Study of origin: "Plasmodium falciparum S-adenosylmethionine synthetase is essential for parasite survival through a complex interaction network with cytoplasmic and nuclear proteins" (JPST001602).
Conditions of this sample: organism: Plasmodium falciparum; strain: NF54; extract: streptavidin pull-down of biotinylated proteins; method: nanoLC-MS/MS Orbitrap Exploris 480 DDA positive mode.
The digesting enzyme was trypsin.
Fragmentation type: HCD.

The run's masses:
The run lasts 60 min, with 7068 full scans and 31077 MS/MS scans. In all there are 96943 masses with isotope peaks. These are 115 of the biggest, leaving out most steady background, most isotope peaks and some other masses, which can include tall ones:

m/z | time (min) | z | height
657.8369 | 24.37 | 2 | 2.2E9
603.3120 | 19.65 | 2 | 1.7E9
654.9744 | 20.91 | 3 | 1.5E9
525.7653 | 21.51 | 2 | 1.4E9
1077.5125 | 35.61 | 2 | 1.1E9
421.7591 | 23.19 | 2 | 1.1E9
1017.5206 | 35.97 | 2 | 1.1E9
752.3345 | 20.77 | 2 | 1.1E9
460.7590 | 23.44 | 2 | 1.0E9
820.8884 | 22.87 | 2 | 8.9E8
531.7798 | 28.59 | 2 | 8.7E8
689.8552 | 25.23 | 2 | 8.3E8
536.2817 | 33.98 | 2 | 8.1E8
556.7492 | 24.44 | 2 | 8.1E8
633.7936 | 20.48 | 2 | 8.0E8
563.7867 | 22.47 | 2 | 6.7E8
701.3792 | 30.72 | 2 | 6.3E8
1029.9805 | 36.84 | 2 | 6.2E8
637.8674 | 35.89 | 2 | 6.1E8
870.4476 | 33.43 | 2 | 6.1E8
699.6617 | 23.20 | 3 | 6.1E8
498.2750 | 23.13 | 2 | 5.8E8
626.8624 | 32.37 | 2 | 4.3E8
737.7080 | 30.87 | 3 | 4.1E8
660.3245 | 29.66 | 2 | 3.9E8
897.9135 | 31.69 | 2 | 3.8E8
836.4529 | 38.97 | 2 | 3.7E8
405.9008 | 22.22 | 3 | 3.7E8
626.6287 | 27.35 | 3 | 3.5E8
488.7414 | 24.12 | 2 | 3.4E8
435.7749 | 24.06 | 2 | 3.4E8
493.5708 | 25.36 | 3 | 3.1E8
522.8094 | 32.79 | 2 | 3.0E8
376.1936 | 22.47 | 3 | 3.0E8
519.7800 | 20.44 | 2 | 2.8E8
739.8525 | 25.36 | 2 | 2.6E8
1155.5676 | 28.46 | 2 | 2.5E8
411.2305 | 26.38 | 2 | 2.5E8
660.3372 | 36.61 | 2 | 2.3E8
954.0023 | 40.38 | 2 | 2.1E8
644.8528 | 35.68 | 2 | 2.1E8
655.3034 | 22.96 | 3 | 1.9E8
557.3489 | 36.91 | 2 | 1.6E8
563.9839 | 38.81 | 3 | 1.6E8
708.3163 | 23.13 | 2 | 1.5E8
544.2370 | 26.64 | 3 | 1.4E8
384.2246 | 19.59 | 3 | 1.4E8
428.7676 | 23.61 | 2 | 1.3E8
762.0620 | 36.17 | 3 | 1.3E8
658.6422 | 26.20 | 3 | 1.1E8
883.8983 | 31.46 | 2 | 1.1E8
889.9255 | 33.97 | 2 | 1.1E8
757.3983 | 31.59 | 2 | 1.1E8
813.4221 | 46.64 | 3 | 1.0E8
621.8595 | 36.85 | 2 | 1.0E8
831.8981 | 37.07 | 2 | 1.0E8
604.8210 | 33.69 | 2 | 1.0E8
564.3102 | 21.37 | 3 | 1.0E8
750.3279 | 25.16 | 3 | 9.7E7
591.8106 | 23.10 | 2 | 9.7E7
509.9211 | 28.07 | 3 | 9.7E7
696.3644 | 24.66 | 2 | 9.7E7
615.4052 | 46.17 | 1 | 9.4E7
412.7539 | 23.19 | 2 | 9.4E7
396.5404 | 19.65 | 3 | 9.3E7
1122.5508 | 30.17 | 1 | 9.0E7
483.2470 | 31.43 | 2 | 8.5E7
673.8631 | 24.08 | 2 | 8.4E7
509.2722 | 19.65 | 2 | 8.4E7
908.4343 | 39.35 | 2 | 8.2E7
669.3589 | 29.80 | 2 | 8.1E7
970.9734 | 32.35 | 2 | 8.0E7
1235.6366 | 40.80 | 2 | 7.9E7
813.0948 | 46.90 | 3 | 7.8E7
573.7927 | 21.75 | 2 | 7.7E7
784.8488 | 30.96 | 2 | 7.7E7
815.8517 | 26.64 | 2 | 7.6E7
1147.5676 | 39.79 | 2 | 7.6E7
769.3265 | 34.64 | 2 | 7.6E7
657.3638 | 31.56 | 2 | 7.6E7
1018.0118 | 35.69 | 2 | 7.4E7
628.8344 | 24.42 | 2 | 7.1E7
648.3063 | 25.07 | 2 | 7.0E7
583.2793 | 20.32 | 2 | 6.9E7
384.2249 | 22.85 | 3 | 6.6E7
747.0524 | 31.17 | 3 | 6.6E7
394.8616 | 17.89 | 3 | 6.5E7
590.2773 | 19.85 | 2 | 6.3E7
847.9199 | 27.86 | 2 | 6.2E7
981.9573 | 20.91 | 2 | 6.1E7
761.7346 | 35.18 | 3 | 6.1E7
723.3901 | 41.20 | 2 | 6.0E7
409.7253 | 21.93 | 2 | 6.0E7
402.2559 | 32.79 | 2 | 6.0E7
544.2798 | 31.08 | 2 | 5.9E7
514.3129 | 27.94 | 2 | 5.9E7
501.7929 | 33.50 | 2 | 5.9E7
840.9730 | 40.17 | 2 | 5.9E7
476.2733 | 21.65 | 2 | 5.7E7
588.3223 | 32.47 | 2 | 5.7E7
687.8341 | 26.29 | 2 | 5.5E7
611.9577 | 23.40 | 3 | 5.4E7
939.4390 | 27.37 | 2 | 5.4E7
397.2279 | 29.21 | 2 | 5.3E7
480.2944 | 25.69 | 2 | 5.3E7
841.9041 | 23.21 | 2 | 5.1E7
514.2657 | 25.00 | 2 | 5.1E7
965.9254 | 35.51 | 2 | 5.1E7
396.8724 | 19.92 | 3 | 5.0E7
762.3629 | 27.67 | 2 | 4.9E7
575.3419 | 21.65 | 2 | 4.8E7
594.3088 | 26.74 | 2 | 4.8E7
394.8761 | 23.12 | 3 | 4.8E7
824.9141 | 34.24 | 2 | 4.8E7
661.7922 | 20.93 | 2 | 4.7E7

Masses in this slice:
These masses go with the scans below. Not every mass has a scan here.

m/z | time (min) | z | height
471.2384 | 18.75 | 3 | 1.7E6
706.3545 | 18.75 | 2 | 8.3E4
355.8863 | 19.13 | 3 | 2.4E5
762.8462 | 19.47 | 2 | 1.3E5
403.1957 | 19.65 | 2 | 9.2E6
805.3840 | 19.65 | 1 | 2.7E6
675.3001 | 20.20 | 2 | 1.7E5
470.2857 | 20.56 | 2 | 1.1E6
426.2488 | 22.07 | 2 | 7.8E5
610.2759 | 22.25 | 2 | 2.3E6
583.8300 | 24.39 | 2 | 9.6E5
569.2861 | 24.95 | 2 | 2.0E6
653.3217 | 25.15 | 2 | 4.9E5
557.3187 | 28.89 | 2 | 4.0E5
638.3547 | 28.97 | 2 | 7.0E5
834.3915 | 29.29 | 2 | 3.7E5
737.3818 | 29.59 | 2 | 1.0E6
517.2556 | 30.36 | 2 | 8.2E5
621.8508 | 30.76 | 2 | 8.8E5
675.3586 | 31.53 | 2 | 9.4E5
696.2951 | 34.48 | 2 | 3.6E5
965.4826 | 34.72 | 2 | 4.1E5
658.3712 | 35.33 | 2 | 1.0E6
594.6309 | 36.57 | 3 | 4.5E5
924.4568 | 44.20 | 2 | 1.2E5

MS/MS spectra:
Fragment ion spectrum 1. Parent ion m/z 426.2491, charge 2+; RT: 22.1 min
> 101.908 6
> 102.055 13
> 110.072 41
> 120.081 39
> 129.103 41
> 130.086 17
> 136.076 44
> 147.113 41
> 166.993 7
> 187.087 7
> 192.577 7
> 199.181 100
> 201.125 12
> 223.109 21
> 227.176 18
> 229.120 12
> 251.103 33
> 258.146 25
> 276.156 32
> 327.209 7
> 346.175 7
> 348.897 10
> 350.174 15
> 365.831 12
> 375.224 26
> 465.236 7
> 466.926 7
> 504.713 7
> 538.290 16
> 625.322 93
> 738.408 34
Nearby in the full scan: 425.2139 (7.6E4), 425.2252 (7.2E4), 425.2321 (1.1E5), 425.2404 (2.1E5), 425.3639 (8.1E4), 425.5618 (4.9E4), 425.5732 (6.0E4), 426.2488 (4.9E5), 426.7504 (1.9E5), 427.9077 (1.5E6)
Interpreted peaks:
147.113	y1 +K
276.156	y2 +E
375.224	y3 +V
538.290	y4 +Y
625.322	y5 +S
738.408	y6 +L
227.176	b2 +LL
129.103	y1-H2O
130.086	y1-NH3
258.146	y2-H2O
199.181	a2
201.125	int. LS
223.109	int. SY-CO
229.120	int. VE
251.103	int. SY
350.174	int. SYV
102.055	immonium E
136.076	immonium Y
Match: LLSYVEK
Posterior probability: 98%

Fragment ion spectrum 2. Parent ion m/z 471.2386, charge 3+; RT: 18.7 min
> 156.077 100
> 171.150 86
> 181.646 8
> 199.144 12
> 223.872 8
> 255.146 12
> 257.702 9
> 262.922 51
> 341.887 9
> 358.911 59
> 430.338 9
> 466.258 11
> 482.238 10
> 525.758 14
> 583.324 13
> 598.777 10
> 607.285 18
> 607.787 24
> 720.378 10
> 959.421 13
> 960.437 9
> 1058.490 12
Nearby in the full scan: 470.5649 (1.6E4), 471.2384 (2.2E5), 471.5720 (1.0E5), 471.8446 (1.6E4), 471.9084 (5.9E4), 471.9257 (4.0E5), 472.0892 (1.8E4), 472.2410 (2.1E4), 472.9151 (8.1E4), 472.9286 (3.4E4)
Interpreted peaks:
156.077	y1 +H
255.146	y2 +V
583.324	y5 +SIQ
720.378	y6 +H
482.238	y8++ +DQ
525.758	y9++ +S
607.285	y10++ +Y
199.144	b2 +VV
598.777	y10-NH3++
171.150	a2
607.787	y10++ iso1
Match: VVYSDQHSIQVH
Posterior probability: 99%

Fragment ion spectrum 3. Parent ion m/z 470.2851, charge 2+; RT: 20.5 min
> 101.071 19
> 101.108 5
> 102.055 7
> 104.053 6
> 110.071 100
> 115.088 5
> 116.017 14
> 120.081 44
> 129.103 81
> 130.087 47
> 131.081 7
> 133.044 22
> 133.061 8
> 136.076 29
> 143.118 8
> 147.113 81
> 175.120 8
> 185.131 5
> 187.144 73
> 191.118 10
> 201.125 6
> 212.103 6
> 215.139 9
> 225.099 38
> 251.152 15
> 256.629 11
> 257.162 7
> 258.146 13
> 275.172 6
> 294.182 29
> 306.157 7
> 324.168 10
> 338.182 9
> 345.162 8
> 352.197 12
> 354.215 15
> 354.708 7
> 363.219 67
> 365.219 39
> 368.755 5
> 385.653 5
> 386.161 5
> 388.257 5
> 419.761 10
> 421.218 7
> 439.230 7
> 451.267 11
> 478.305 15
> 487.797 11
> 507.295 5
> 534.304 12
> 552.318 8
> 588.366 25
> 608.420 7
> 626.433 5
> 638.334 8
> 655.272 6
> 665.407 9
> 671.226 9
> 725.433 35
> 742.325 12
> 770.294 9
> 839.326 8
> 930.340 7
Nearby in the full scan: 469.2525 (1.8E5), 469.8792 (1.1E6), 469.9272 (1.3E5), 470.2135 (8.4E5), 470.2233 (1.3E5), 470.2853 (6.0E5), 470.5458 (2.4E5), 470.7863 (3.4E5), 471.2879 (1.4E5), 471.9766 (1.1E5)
Interpreted peaks:
147.113	y1 +K
275.172	y2 +Q
388.257	y3 +L
588.366	y5 +SL
725.433	y6 +H
363.219	y6++
419.761	y7++ +L
215.139	b2 +TL
352.197	b3 +H
439.230	b4 +S
552.318	b5 +L
129.103	y1-H2O
130.087	y1-NH3
257.162	y2-H2O
258.146	y2-NH3
354.215	y6-H2O++
354.708	y6-NH3++
421.218	b4-H2O
534.304	b5-H2O
187.144	a2
201.125	int. SL
225.099	int. HS
251.152	int. LH
338.182	int. LHS
451.267	int. LHSL
101.071	immonium Q
101.108	immonium K
110.071	immonium H
Match: TLHSLLQK
Posterior probability: 99%
Likely co-fragmented peptide: VSHSEDDC[Carbamidomethyl]LAFK, 3+, precursor 469.88. Ions: y2 294.182, b3 324.168, y3 365.219, y4 478.305, y5 638.334, b6 655.272, b7 770.294

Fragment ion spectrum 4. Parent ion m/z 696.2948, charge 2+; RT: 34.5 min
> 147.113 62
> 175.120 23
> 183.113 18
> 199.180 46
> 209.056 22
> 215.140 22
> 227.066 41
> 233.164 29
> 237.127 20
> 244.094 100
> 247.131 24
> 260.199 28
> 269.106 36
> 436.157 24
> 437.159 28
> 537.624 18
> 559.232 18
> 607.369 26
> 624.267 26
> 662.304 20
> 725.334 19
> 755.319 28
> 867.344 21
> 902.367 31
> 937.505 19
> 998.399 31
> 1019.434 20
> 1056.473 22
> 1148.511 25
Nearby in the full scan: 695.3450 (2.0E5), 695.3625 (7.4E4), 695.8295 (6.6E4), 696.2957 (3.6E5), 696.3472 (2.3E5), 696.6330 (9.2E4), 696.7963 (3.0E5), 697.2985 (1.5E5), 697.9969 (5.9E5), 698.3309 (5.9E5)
Interpreted peaks:
247.131	y2 +LD
662.304	y5 +HMF
1148.511	y9
244.094	b2 +DQ
867.344	b7
998.399	b8 +M
227.066	b2-NH3
Match: DQEDEIHMFLD
Posterior probability: 99%

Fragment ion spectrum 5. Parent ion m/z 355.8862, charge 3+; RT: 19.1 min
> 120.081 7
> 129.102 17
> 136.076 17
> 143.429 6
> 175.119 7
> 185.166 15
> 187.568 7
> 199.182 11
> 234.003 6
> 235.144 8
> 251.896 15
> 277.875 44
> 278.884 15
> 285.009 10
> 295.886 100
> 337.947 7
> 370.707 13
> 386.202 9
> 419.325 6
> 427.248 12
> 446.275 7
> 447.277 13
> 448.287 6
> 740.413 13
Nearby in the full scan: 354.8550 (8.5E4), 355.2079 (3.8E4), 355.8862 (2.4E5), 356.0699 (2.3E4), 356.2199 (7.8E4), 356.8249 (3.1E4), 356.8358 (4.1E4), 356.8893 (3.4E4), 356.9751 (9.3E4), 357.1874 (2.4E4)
Interpreted peaks:
175.119	y1 +R
740.413	y6
370.707	y6++
427.248	y7++ +L
446.275	b8++
386.202	y3-NH3
185.166	a2
Match: IVLHSLDLR
Posterior probability: 55%

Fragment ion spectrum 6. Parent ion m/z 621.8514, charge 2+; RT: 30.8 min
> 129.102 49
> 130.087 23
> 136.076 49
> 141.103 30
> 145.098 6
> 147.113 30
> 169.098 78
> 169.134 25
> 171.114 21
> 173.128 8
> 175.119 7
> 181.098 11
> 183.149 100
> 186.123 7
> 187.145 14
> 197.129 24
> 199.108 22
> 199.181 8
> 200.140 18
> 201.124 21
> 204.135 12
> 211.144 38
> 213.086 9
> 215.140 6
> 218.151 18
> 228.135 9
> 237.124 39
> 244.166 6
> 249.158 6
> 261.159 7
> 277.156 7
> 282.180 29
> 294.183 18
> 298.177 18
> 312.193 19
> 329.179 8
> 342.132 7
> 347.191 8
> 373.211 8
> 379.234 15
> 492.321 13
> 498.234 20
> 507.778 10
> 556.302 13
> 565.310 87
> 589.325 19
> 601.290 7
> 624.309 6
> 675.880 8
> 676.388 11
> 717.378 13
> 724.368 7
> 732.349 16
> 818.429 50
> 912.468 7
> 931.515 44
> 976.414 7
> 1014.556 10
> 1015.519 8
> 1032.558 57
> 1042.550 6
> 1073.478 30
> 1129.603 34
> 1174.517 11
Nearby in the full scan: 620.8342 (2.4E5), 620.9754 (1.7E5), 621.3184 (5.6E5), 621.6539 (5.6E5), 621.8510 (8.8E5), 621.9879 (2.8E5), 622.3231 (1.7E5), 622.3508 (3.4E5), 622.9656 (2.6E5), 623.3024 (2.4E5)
Interpreted peaks:
147.113	y1 +K
218.151	y2 +A
347.191	y3 +E
589.325	y5 +LE
717.378	y6 +Q
818.429	y7 +T
931.515	y8 +L
1032.558	y9 +T
1129.603	y10 +P
565.310	y10++
211.144	b2 +IP
312.193	b3 +T
129.102	y1-H2O
130.087	y1-NH3
200.140	y2-H2O
201.124	y2-NH3
329.179	y3-H2O
1014.556	y9-H2O
1015.519	y9-NH3
507.778	y9-H2O++
556.302	y10-H2O++
294.183	b3-H2O
183.149	a2
171.114	int. PT-CO
181.098	int. PT-H2O
187.145	int. TL-CO
197.129	int. TL-H2O
199.108	int. PT
215.140	int. TL
Match: IPTLTQLEEAK
Posterior probability: 99%

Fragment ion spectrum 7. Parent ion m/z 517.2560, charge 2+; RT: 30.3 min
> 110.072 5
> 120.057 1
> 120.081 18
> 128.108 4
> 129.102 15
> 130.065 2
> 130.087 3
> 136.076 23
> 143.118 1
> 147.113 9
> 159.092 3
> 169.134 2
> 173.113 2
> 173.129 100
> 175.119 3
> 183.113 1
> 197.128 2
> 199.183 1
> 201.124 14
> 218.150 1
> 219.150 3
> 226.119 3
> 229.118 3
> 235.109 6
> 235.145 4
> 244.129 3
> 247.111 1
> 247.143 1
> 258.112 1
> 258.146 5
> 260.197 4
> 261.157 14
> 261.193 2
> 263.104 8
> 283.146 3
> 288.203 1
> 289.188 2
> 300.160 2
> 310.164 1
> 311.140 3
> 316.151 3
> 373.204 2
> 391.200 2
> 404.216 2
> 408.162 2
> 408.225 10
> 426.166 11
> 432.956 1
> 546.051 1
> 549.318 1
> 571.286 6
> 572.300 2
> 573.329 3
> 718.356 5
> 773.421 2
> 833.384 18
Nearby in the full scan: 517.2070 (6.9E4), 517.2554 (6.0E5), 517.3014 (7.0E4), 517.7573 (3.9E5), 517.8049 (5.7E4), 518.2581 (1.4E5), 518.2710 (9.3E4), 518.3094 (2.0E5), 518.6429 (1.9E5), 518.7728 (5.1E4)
Interpreted peaks:
147.113	y1 +K
261.157	y2 +N
408.225	y3 +F
571.286	y4 +Y
718.356	y5 +F
833.384	y6 +D
201.124	b2 +SI
316.151	b3 +D
129.102	y1-H2O
130.087	y1-NH3
244.129	y2-NH3
391.200	y3-NH3
183.113	b2-H2O
173.129	a2
229.118	int. ID
235.109	int. DF-CO
263.104	int. DF
283.146	int. FY-CO
311.140	int. FY
426.166	int. DFY
120.081	immonium F
136.076	immonium Y
Match: SIDFYFNK
Posterior probability: 99%

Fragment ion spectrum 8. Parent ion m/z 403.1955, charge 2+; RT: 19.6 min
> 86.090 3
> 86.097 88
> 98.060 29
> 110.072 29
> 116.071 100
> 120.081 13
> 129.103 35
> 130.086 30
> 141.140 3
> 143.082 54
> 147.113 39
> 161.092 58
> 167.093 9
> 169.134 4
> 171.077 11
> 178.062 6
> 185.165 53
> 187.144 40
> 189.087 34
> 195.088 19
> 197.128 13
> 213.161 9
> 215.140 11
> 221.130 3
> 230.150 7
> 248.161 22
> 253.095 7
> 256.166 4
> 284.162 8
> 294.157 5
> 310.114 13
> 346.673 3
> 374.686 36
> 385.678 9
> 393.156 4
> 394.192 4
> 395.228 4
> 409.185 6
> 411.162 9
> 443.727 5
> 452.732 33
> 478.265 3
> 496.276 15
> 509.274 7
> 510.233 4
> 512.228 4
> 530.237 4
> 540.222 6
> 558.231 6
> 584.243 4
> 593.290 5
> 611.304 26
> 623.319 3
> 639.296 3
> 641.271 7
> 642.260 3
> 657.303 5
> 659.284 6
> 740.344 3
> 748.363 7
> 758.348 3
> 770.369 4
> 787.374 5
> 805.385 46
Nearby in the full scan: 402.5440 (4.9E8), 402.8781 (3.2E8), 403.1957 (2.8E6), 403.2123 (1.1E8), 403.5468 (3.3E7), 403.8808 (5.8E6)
Interpreted peaks:
147.113	y1 +K
248.161	y2 +T
395.228	y3 +F
496.276	y4 +T
611.304	y5 +D
748.363	y6 +H
374.686	y6++
195.088	b2 +GH
310.114	b3 +D
411.162	b4 +T
558.231	b5 +F
659.284	b6 +T
129.103	y1-H2O
130.086	y1-NH3
230.150	y2-H2O
478.265	y4-H2O
593.290	y5-H2O
393.156	b4-H2O
540.222	b5-H2O
641.271	b6-H2O
167.093	a2
530.237	a5
394.192	prec-H2O++
805.385	prec
110.072	immonium H
120.081	immonium F
Match: GHDTFTK
Posterior probability: 99%

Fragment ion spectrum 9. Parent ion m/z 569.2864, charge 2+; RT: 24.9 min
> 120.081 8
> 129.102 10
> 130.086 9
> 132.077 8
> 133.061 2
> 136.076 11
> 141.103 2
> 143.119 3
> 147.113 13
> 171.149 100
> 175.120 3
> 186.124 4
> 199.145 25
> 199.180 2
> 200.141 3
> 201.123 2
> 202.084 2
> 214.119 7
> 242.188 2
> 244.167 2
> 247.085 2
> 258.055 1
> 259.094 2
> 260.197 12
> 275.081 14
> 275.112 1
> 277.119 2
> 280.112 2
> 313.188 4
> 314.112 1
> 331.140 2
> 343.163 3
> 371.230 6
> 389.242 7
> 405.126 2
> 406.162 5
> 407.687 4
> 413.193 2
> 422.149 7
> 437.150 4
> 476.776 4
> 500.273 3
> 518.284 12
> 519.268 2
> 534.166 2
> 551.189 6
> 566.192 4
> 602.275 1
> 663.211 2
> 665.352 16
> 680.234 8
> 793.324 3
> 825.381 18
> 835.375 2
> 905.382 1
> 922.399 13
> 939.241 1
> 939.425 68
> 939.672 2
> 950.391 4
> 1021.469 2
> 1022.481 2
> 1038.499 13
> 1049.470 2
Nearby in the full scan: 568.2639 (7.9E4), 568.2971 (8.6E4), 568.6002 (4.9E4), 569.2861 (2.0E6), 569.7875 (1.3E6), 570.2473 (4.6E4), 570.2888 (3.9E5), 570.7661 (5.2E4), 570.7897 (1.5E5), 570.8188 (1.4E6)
Interpreted peaks:
147.113	y1 +K
260.197	y2 +L
389.242	y3 +E
518.284	y4 +E
665.352	y5 +F
825.381	y6 +C[Carbamidomethyl]
413.193	y6++
939.425	y7 +N
1038.499	y8 +V
199.145	b2 +VV
313.188	b3 +N
129.102	y1-H2O
130.086	y1-NH3
242.188	y2-H2O
371.230	y3-H2O
500.273	y4-H2O
922.399	y7-NH3
1021.469	y8-NH3
602.275	b5-H2O
171.149	a2
186.124	int. VN-CO
214.119	int. VN
247.085	int. NC[Carbamidomethyl]-CO
259.094	int. EE
275.081	int. NC[Carbamidomethyl]
277.119	int. FE
406.162	int. FEE
422.149	int. NC[Carbamidomethyl]F
437.150	int. C[Carbamidomethyl]FE
551.189	int. NC[Carbamidomethyl]FE
566.192	int. C[Carbamidomethyl]FEE
120.081	immonium F
1022.481	y8-NH3 iso1
Match: VVNC[Carbamidomethyl]FEELK
Posterior probability: 99%

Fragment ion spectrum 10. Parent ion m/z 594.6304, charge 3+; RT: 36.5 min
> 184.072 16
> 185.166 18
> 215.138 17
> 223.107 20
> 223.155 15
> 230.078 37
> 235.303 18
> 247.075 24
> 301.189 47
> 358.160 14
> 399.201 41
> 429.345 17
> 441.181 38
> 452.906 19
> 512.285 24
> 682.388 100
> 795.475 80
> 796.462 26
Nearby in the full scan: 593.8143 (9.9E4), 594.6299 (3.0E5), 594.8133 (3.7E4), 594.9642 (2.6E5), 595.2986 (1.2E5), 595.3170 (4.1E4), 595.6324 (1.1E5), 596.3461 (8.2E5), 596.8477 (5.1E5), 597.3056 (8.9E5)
Interpreted peaks:
399.201	y3 +HDK
512.285	y4 +L
682.388	y6 +GI
795.475	y7 +L
230.078	b2 +ND
Match: NDGSSYSYILGILHDK
Posterior probability: 90%

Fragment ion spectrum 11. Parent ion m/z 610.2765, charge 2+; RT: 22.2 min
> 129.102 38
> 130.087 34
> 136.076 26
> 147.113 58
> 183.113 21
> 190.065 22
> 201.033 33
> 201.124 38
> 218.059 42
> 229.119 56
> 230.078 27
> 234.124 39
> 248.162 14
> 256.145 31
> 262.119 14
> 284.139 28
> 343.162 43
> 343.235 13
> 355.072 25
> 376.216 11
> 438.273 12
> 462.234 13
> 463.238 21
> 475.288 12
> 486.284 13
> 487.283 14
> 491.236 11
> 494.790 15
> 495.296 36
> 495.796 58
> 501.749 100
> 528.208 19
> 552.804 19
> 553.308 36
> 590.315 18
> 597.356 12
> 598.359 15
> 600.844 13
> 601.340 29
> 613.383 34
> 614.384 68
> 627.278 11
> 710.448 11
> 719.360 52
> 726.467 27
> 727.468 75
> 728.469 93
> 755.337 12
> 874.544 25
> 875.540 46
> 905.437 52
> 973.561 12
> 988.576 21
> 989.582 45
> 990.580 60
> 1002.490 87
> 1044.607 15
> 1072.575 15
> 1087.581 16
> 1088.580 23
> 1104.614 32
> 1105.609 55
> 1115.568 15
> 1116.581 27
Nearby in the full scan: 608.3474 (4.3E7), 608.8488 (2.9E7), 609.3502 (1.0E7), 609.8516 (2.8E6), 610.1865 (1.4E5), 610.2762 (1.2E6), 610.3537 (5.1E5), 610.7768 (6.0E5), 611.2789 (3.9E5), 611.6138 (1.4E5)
Interpreted peaks:
147.113	y1 +K
248.162	y2 +T
376.216	y3 +Q
475.288	y4 +V
590.315	y5 +D
719.360	y6 +E
905.437	y7 +W
1002.490	y8 +P
501.749	y8++
218.059	b2 +GC[Carbamidomethyl]
129.102	y1-H2O
130.087	y1-NH3
190.065	a2
343.162	int. DVQ
528.208	int. PWED
627.278	int. PWEDV
755.337	int. PWEDVQ
Match: GC[Carbamidomethyl]PWEDVQTK
Posterior probability: 99%

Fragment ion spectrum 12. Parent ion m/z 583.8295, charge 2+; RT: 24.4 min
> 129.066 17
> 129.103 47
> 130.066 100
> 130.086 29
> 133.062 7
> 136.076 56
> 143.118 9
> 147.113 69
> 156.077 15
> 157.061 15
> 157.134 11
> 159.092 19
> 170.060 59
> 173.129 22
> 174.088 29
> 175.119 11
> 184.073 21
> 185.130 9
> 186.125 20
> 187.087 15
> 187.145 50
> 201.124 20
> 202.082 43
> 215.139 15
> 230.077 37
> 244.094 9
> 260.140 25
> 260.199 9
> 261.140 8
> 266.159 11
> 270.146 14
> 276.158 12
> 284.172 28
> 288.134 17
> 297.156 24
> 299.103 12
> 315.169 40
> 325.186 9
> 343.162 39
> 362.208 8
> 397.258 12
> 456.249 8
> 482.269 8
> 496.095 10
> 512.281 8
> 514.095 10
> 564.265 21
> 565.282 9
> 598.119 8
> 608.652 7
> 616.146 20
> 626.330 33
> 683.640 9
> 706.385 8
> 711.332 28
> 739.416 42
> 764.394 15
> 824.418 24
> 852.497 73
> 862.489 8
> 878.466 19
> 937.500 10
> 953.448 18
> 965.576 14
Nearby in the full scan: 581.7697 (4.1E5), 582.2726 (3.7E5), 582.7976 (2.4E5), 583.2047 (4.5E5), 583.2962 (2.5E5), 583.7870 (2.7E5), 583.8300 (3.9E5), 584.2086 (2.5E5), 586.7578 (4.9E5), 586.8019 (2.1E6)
Interpreted peaks:
147.113	y1 +K
284.172	y2 +H
397.258	y3 +L
512.281	y4 +D
626.330	y5 +N
739.416	y6 +I
852.497	y7 +L
965.576	y8 +I
202.082	b2 +NS
315.169	b3 +I
129.103	y1-H2O
130.086	y1-NH3
184.073	b2-H2O
297.156	b3-H2O
174.088	a2
343.162	int. IND
456.249	int. LIND
Match: NSILINDLHK
Posterior probability: 99%

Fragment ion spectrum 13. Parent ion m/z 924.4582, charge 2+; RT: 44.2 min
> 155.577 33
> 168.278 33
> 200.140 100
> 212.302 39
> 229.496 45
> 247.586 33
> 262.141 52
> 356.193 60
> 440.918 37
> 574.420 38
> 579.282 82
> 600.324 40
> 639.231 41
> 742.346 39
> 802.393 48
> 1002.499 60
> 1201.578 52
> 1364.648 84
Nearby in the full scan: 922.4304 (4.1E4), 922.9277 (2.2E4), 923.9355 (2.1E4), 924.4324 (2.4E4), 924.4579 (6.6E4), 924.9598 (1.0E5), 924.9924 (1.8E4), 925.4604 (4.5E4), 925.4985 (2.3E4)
Interpreted peaks:
262.141	y2 +DK
579.282	y5 +SVM
742.346	y6 +Y
1002.499	y8 +LF
1201.578	y10 +AQ
1364.648	y11 +Y
356.193	b3 +NLQ
802.393	y13-NH3++
200.140	a2
Match: NLQQYAQLFYSVMDK
Posterior probability: 99%

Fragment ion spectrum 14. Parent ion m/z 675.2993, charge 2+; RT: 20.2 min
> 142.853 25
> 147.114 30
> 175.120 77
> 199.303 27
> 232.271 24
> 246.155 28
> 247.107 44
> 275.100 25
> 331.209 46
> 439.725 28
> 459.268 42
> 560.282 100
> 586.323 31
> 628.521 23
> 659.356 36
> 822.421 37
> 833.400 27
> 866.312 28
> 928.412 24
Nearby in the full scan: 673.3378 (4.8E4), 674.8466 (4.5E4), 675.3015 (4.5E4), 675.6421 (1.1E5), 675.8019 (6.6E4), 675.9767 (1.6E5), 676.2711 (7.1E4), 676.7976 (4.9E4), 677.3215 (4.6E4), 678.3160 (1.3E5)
Interpreted peaks:
175.120	y1 +R
331.209	y3 +GV
459.268	y4 +Q
833.400	y7 +DQM
275.100	b2 +[Gln->pyro-Glu]-QY
247.107	a2
Match: [Gln->pyro-Glu]-QYQNDQMQGVR
Posterior probability: 75%

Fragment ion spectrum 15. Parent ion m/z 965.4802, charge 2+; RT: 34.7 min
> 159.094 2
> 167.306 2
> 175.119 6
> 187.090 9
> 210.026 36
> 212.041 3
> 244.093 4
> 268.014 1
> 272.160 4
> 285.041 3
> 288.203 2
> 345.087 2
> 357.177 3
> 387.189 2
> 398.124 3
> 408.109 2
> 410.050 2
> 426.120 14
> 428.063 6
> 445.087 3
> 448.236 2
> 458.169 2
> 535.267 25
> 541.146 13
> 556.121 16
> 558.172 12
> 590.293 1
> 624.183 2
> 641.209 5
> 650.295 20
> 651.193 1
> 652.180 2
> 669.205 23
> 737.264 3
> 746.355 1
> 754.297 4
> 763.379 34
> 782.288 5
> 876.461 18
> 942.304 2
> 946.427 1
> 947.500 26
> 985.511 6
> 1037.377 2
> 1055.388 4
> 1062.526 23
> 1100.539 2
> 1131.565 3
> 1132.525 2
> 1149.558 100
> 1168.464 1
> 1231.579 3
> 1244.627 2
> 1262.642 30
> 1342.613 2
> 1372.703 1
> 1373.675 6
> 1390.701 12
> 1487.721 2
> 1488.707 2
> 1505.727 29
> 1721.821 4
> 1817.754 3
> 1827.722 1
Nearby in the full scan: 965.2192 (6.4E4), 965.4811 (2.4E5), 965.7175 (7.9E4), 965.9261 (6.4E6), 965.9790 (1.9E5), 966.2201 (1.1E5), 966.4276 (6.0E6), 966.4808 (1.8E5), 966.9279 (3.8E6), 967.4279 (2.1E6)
Interpreted peaks:
590.293	y5
985.511	y9
1100.539	y10 +D
1231.579	y11 +M
272.160	b3 +TGI
1342.613	y12-NH3
159.094	immonium W
Match: TGILWQMDPANINNNTK
Posterior probability: 90%

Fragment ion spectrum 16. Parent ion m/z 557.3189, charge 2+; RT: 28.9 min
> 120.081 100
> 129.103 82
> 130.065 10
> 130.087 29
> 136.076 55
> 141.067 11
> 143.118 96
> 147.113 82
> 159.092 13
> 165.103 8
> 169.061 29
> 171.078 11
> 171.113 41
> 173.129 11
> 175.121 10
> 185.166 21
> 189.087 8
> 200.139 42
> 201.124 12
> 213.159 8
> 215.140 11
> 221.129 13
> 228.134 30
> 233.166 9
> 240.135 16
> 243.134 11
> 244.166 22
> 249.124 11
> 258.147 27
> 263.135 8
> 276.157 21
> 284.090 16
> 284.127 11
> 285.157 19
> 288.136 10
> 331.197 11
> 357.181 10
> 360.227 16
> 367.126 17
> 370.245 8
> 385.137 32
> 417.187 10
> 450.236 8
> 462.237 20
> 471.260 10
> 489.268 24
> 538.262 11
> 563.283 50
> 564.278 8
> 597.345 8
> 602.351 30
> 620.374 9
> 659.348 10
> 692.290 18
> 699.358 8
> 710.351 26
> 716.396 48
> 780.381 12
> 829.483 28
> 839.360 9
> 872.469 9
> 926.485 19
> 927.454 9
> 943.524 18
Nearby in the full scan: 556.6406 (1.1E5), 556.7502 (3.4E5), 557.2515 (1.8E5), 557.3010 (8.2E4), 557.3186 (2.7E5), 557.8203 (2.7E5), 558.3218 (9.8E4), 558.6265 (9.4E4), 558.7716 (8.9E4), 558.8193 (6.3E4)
Interpreted peaks:
147.113	y1 +K
360.227	y3 +NV
489.268	y4 +E
602.351	y5 +I
716.396	y6 +N
829.483	y7 +L
943.524	y8 +N
171.113	b2 +GL
285.157	b3 +N
129.103	y1-H2O
130.087	y1-NH3
471.260	y4-H2O
699.358	y6-NH3
926.485	y8-NH3
143.118	a2
357.181	int. NIE
Match: GLNLNIENVK
Posterior probability: 99%

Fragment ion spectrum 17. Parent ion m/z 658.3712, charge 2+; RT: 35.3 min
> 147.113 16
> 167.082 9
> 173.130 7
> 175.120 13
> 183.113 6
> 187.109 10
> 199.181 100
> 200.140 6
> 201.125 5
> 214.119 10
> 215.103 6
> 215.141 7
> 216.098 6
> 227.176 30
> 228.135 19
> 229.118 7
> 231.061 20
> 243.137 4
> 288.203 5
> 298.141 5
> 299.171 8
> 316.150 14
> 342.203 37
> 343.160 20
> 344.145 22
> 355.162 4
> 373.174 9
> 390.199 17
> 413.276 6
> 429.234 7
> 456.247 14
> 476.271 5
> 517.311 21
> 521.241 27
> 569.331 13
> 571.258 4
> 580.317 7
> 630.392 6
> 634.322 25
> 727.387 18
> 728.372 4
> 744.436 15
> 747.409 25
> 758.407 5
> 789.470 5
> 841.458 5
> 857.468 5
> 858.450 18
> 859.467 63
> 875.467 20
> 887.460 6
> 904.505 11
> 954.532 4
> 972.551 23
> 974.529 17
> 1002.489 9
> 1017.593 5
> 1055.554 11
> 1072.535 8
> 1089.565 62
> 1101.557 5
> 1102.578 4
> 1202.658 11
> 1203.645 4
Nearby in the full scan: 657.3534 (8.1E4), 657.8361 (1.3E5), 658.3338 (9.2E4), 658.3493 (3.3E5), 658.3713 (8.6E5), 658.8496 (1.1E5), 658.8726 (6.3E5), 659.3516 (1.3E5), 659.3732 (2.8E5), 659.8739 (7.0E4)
Interpreted peaks:
147.113	y1 +K
390.199	y3 +NE
521.241	y4 +M
634.322	y5 +L
747.409	y6 +I
875.467	y7 +Q
974.529	y8 +V
1089.565	y9 +D
1202.658	y10 +I
227.176	b2 +II
342.203	b3 +D
569.331	b5 +VQ
373.174	y3-NH3
429.234	y7-H2O++
1072.535	y9-NH3
199.181	a2
187.109	int. DV-CO
200.140	int. VQ-CO
201.125	int. ID-CO
215.103	int. DV
228.135	int. VQ
229.118	int. ID
343.160	int. DVQ
456.247	int. IDVQ
Match: IIDVQILMNEK
Posterior probability: 99%

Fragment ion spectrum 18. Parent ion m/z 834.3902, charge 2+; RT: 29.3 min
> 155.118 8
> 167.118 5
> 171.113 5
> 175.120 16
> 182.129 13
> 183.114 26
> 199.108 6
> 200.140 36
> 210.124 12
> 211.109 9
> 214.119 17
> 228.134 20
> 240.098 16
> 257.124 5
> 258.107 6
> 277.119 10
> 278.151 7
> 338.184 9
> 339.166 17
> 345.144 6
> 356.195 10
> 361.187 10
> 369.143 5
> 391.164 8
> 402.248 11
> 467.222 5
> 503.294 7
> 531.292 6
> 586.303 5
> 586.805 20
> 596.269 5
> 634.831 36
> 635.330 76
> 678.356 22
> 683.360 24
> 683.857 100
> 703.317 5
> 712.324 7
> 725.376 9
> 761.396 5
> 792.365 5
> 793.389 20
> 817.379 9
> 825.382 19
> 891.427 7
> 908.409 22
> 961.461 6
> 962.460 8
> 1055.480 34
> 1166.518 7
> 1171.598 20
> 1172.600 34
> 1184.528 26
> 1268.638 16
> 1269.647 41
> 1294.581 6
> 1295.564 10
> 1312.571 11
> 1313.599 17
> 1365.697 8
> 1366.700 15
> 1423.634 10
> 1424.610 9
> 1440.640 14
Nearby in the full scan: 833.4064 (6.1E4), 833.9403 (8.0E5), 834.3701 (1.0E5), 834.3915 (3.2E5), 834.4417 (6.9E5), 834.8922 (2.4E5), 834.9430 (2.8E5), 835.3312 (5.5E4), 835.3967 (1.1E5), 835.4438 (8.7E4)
Interpreted peaks:
175.120	y1 +R
402.248	y3 +NI
531.292	y4 +E
678.356	y5 +F
793.389	y6 +D
908.409	y7 +D
1055.480	y8 +F
1184.528	y9 +E
1312.571	y10 +Q
1440.640	y11 +Q
228.134	b2 +QV
356.195	b3 +Q
1166.518	y9-H2O
1294.581	y10-H2O
1295.564	y10-NH3
1423.634	y11-NH3
210.124	b2-H2O
211.109	b2-NH3
338.184	b3-H2O
339.166	b3-NH3
467.222	b4-NH3
596.269	b5-NH3
200.140	a2
825.382	prec-H2O++
391.164	int. FEN
Match: QVQQEFDDFENIR
Posterior probability: 99%

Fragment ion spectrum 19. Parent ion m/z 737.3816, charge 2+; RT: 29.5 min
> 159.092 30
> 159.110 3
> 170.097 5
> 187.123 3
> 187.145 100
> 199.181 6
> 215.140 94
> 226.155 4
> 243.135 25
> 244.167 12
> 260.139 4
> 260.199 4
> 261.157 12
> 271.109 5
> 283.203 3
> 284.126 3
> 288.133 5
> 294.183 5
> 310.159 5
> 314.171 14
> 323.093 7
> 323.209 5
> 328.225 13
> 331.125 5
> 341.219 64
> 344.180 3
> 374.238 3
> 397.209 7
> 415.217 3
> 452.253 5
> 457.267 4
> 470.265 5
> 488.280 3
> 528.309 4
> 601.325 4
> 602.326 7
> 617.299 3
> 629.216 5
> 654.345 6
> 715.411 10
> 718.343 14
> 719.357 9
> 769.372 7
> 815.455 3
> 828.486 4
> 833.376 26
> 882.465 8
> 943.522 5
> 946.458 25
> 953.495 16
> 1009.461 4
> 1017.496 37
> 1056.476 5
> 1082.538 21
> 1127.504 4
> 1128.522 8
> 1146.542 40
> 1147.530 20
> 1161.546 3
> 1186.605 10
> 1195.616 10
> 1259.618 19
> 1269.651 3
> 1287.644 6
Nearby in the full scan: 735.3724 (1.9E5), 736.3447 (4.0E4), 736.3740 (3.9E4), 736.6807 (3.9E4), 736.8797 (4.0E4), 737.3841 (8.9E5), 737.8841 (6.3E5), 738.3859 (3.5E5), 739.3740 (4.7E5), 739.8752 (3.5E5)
Interpreted peaks:
244.167	y2 +PK
341.219	y3 +P
470.265	y4 +E
617.299	y5 +M[Oxidation]
718.343	y6 +T
833.376	y7 +D
946.458	y8 +L
1017.496	y9 +A
1146.542	y10 +E
1259.618	y11 +I
215.140	b2 +TL
328.225	b3 +I
457.267	b4 +E
528.309	b5 +A
226.155	y2-H2O
323.209	y3-H2O
452.253	y4-H2O
654.345	y6-CH4SO
769.372	y7-CH4SO
882.465	y8-CH4SO
953.495	y9-CH4SO
1082.538	y10-CH4SO
1128.522	y10-H2O
187.145	a2
243.135	int. IE
314.171	int. IEA
Match: TLIEALDTM[Oxidation]EPPK
Posterior probability: 99%
Likely co-fragmented peptide: WTNEDILNNINK, 2+, precursor 737.37. Ions: y2 261.157, b2 288.133, y5 602.326, y6 715.411, y8 943.522, y10 1186.605

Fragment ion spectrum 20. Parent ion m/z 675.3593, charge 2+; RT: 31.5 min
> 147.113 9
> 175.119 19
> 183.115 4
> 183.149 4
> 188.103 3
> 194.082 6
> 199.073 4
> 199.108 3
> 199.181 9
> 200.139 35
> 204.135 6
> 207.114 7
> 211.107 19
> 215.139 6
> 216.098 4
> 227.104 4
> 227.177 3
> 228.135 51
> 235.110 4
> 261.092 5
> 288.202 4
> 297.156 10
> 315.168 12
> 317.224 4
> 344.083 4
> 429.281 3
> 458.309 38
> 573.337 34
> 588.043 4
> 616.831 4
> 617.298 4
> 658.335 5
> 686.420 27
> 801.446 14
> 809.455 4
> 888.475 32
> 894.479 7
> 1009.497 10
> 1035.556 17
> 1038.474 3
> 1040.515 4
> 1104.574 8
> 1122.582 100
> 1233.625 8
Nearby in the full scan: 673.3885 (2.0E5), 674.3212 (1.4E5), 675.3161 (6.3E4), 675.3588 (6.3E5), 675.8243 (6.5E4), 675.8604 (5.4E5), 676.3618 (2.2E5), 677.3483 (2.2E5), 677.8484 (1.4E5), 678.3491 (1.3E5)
Interpreted peaks:
175.119	y1 +R
288.202	y2 +L
1009.497	y8
1122.582	y9 +I
228.135	b2 +NI
1104.574	y9-H2O
211.107	b2-NH3
200.139	a2
199.181	int. II-CO
227.177	int. II
297.156	int. SNI-H2O
315.168	int. SNI
Match: NIIDSNIEYLR
Posterior probability: 98%

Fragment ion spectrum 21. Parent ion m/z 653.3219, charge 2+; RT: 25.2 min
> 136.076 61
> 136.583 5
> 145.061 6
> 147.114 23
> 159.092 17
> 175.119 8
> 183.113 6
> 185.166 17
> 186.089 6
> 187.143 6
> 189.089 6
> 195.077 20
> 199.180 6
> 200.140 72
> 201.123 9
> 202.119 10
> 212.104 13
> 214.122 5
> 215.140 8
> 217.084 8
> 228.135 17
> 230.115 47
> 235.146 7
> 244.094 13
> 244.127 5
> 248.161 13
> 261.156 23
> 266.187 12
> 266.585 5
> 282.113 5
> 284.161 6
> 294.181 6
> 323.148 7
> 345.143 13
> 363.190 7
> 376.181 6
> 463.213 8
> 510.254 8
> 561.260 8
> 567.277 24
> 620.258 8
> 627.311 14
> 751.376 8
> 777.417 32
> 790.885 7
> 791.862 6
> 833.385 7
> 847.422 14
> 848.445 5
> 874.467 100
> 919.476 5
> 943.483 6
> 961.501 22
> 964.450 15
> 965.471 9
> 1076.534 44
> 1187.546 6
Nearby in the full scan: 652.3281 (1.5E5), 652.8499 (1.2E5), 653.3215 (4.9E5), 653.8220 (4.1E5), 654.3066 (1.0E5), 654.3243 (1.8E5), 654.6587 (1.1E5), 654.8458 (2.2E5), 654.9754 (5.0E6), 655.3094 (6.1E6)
Interpreted peaks:
147.114	y1 +K
248.161	y2 +T
363.190	y3 +D
510.254	y4 +F
567.277	y5 +G
777.417	y7 +PL
874.467	y8 +P
961.501	y9 +S
1076.534	y10 +D
230.115	b2 +TQ
345.143	b3 +D
943.483	y9-H2O
1187.546	y11-NH3
212.104	b2-H2O
202.119	a2
189.089	int. DT-CO
217.084	int. DT
244.094	int. QD
627.311	int. PPLGFD
Match: TQDSPPLGFDTK
Posterior probability: 99%

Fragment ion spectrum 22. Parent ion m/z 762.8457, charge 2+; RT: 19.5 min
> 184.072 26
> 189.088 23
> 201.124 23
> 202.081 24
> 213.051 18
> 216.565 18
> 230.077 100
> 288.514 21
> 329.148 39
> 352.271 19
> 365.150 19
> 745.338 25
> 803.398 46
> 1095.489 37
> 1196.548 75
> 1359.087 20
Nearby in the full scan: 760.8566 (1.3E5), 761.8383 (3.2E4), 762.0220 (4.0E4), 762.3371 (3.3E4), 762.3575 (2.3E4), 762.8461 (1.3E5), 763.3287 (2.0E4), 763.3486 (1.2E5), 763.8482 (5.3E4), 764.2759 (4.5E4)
Interpreted peaks:
803.398	y7
1095.489	y9 +YE
1196.548	y10 +T
230.077	b2 +ND
329.148	b3 +V
213.051	b2-NH3
202.081	a2
201.124	int. VT
Match: NDVTYENADLNEK
Posterior probability: 90%

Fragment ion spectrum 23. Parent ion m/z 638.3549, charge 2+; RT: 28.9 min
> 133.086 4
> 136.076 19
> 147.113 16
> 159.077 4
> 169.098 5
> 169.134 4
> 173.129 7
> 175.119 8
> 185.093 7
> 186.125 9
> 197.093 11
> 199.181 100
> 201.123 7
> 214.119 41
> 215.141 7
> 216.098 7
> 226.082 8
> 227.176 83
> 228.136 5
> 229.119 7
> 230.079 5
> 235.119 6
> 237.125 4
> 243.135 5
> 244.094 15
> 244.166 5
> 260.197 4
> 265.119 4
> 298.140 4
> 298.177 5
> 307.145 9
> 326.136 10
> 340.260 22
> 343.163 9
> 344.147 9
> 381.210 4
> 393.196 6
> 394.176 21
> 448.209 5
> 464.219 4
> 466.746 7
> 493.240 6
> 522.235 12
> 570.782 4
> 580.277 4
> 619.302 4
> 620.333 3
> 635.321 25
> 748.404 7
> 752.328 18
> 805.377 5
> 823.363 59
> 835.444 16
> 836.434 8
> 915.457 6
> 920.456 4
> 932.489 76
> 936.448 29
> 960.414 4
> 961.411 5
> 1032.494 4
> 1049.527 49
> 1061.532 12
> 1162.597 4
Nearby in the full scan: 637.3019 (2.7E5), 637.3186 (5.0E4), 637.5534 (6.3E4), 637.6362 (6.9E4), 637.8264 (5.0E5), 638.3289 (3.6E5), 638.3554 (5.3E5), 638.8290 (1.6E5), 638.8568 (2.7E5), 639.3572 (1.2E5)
Interpreted peaks:
147.113	y1 +K
307.145	y2 +C[Carbamidomethyl]
394.176	y3 +S
493.240	y4 +V
580.277	y5 +S
752.328	y7 +DG
823.363	y8 +A
936.448	y9 +I
1049.527	y10 +L
227.176	b2 +II
340.260	b3 +L
199.181	a2
244.094	int. ADG
Match: IILIADGSVSC[Carbamidomethyl]K
Posterior probability: 99%

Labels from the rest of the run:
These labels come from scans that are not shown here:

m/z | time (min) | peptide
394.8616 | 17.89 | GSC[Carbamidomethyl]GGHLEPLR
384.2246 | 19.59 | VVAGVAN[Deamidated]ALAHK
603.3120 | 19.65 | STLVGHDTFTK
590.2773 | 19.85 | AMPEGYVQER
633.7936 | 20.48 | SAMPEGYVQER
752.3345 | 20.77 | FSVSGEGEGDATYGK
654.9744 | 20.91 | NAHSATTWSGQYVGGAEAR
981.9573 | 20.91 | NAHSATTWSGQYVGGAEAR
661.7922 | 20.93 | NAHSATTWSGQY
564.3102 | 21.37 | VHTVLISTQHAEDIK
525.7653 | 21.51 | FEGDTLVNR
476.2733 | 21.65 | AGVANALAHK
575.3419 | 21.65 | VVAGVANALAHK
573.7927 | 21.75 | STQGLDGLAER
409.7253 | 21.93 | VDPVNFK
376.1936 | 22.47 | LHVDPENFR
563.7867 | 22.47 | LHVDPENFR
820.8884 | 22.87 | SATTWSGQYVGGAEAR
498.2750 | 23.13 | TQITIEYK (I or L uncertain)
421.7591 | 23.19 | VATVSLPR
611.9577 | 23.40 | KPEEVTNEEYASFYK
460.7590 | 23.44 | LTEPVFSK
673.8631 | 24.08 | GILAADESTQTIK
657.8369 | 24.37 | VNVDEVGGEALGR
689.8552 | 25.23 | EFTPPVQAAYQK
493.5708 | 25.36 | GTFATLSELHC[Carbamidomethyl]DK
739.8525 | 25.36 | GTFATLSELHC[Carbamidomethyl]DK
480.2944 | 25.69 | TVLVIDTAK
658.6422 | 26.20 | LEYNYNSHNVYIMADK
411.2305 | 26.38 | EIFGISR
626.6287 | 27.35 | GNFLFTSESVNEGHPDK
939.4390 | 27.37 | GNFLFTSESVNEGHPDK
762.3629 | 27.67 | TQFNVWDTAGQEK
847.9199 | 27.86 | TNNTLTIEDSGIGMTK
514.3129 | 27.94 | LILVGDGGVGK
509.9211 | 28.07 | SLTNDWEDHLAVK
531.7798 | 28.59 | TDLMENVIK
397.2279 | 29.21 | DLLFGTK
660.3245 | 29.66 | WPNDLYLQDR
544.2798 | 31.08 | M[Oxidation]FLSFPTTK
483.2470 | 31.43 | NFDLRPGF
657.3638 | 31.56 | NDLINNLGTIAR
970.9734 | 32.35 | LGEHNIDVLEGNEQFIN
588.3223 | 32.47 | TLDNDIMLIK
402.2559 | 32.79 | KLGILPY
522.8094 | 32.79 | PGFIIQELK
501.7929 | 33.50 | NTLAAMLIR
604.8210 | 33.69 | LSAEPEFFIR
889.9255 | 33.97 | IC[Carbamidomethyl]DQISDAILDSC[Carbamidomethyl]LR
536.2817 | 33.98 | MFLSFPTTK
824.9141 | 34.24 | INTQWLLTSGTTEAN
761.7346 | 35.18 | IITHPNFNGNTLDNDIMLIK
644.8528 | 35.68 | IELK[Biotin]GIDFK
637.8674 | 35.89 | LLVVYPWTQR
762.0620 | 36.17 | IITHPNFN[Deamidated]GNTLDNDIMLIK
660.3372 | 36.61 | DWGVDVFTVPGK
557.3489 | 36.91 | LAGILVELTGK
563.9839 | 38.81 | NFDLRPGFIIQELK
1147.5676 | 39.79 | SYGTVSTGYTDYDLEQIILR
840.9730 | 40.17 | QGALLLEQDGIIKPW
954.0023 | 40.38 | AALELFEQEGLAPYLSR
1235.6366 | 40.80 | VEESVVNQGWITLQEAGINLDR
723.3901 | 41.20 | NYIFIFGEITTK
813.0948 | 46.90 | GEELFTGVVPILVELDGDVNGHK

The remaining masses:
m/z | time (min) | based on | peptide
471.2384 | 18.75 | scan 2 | VVYSDQHSIQVH
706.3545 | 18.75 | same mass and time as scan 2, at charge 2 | VVYSDQHSIQVH
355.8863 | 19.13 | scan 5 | IVLHSLDLR (uncertain)
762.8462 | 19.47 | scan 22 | NDVTYENADLNEK
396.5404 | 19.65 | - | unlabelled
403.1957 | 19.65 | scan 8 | GHDTFTK
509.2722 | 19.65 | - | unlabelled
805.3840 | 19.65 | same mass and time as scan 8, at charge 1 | GHDTFTK
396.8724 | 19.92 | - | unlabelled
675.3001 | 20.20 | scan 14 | [Gln->pyro-Glu]-QYQNDQMQGVR (uncertain)
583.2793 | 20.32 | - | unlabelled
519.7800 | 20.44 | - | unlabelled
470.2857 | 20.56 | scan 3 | TLHSLLQK
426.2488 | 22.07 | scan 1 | LLSYVEK
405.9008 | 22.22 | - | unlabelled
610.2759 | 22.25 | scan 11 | GC[Carbamidomethyl]PWEDVQTK
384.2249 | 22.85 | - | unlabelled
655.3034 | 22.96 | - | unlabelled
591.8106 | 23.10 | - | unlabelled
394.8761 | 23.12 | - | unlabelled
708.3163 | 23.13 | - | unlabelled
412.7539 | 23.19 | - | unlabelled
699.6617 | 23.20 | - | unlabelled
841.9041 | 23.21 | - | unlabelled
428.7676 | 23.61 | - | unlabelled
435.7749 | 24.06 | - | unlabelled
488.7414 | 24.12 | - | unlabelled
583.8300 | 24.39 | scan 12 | NSILINDLHK
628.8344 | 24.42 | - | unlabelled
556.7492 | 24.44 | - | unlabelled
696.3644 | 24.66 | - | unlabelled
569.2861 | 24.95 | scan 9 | VVNC[Carbamidomethyl]FEELK
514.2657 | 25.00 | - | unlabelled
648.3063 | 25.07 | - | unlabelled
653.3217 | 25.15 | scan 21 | TQDSPPLGFDTK
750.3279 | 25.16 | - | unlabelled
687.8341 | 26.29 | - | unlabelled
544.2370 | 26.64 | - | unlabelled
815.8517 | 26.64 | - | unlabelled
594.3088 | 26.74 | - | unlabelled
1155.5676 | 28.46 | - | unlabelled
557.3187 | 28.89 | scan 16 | GLNLNIENVK
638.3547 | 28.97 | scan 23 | IILIADGSVSC[Carbamidomethyl]K
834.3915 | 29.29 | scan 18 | QVQQEFDDFENIR
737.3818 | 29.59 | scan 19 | TLIEALDTM[Oxidation]EPPK
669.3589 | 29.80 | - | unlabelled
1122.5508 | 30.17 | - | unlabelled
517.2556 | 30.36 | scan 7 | SIDFYFNK
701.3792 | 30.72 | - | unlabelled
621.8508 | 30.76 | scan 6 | IPTLTQLEEAK
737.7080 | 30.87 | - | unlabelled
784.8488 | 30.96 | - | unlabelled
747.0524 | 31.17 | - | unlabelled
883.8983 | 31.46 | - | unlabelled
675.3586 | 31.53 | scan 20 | NIIDSNIEYLR
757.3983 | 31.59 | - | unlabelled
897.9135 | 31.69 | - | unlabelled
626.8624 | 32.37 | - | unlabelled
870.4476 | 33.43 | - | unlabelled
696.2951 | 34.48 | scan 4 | DQEDEIHMFLD
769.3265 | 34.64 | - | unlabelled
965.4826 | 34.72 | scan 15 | TGILWQMDPANINNNTK
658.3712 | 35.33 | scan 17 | IIDVQILMNEK
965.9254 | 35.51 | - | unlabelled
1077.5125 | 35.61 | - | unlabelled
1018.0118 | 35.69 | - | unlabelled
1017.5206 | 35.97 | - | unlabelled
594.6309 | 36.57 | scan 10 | NDGSSYSYILGILHDK
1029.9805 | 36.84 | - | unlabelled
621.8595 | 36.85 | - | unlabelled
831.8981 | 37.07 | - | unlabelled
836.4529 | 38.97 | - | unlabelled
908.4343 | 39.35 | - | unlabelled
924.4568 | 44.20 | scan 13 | NLQQYAQLFYSVMDK
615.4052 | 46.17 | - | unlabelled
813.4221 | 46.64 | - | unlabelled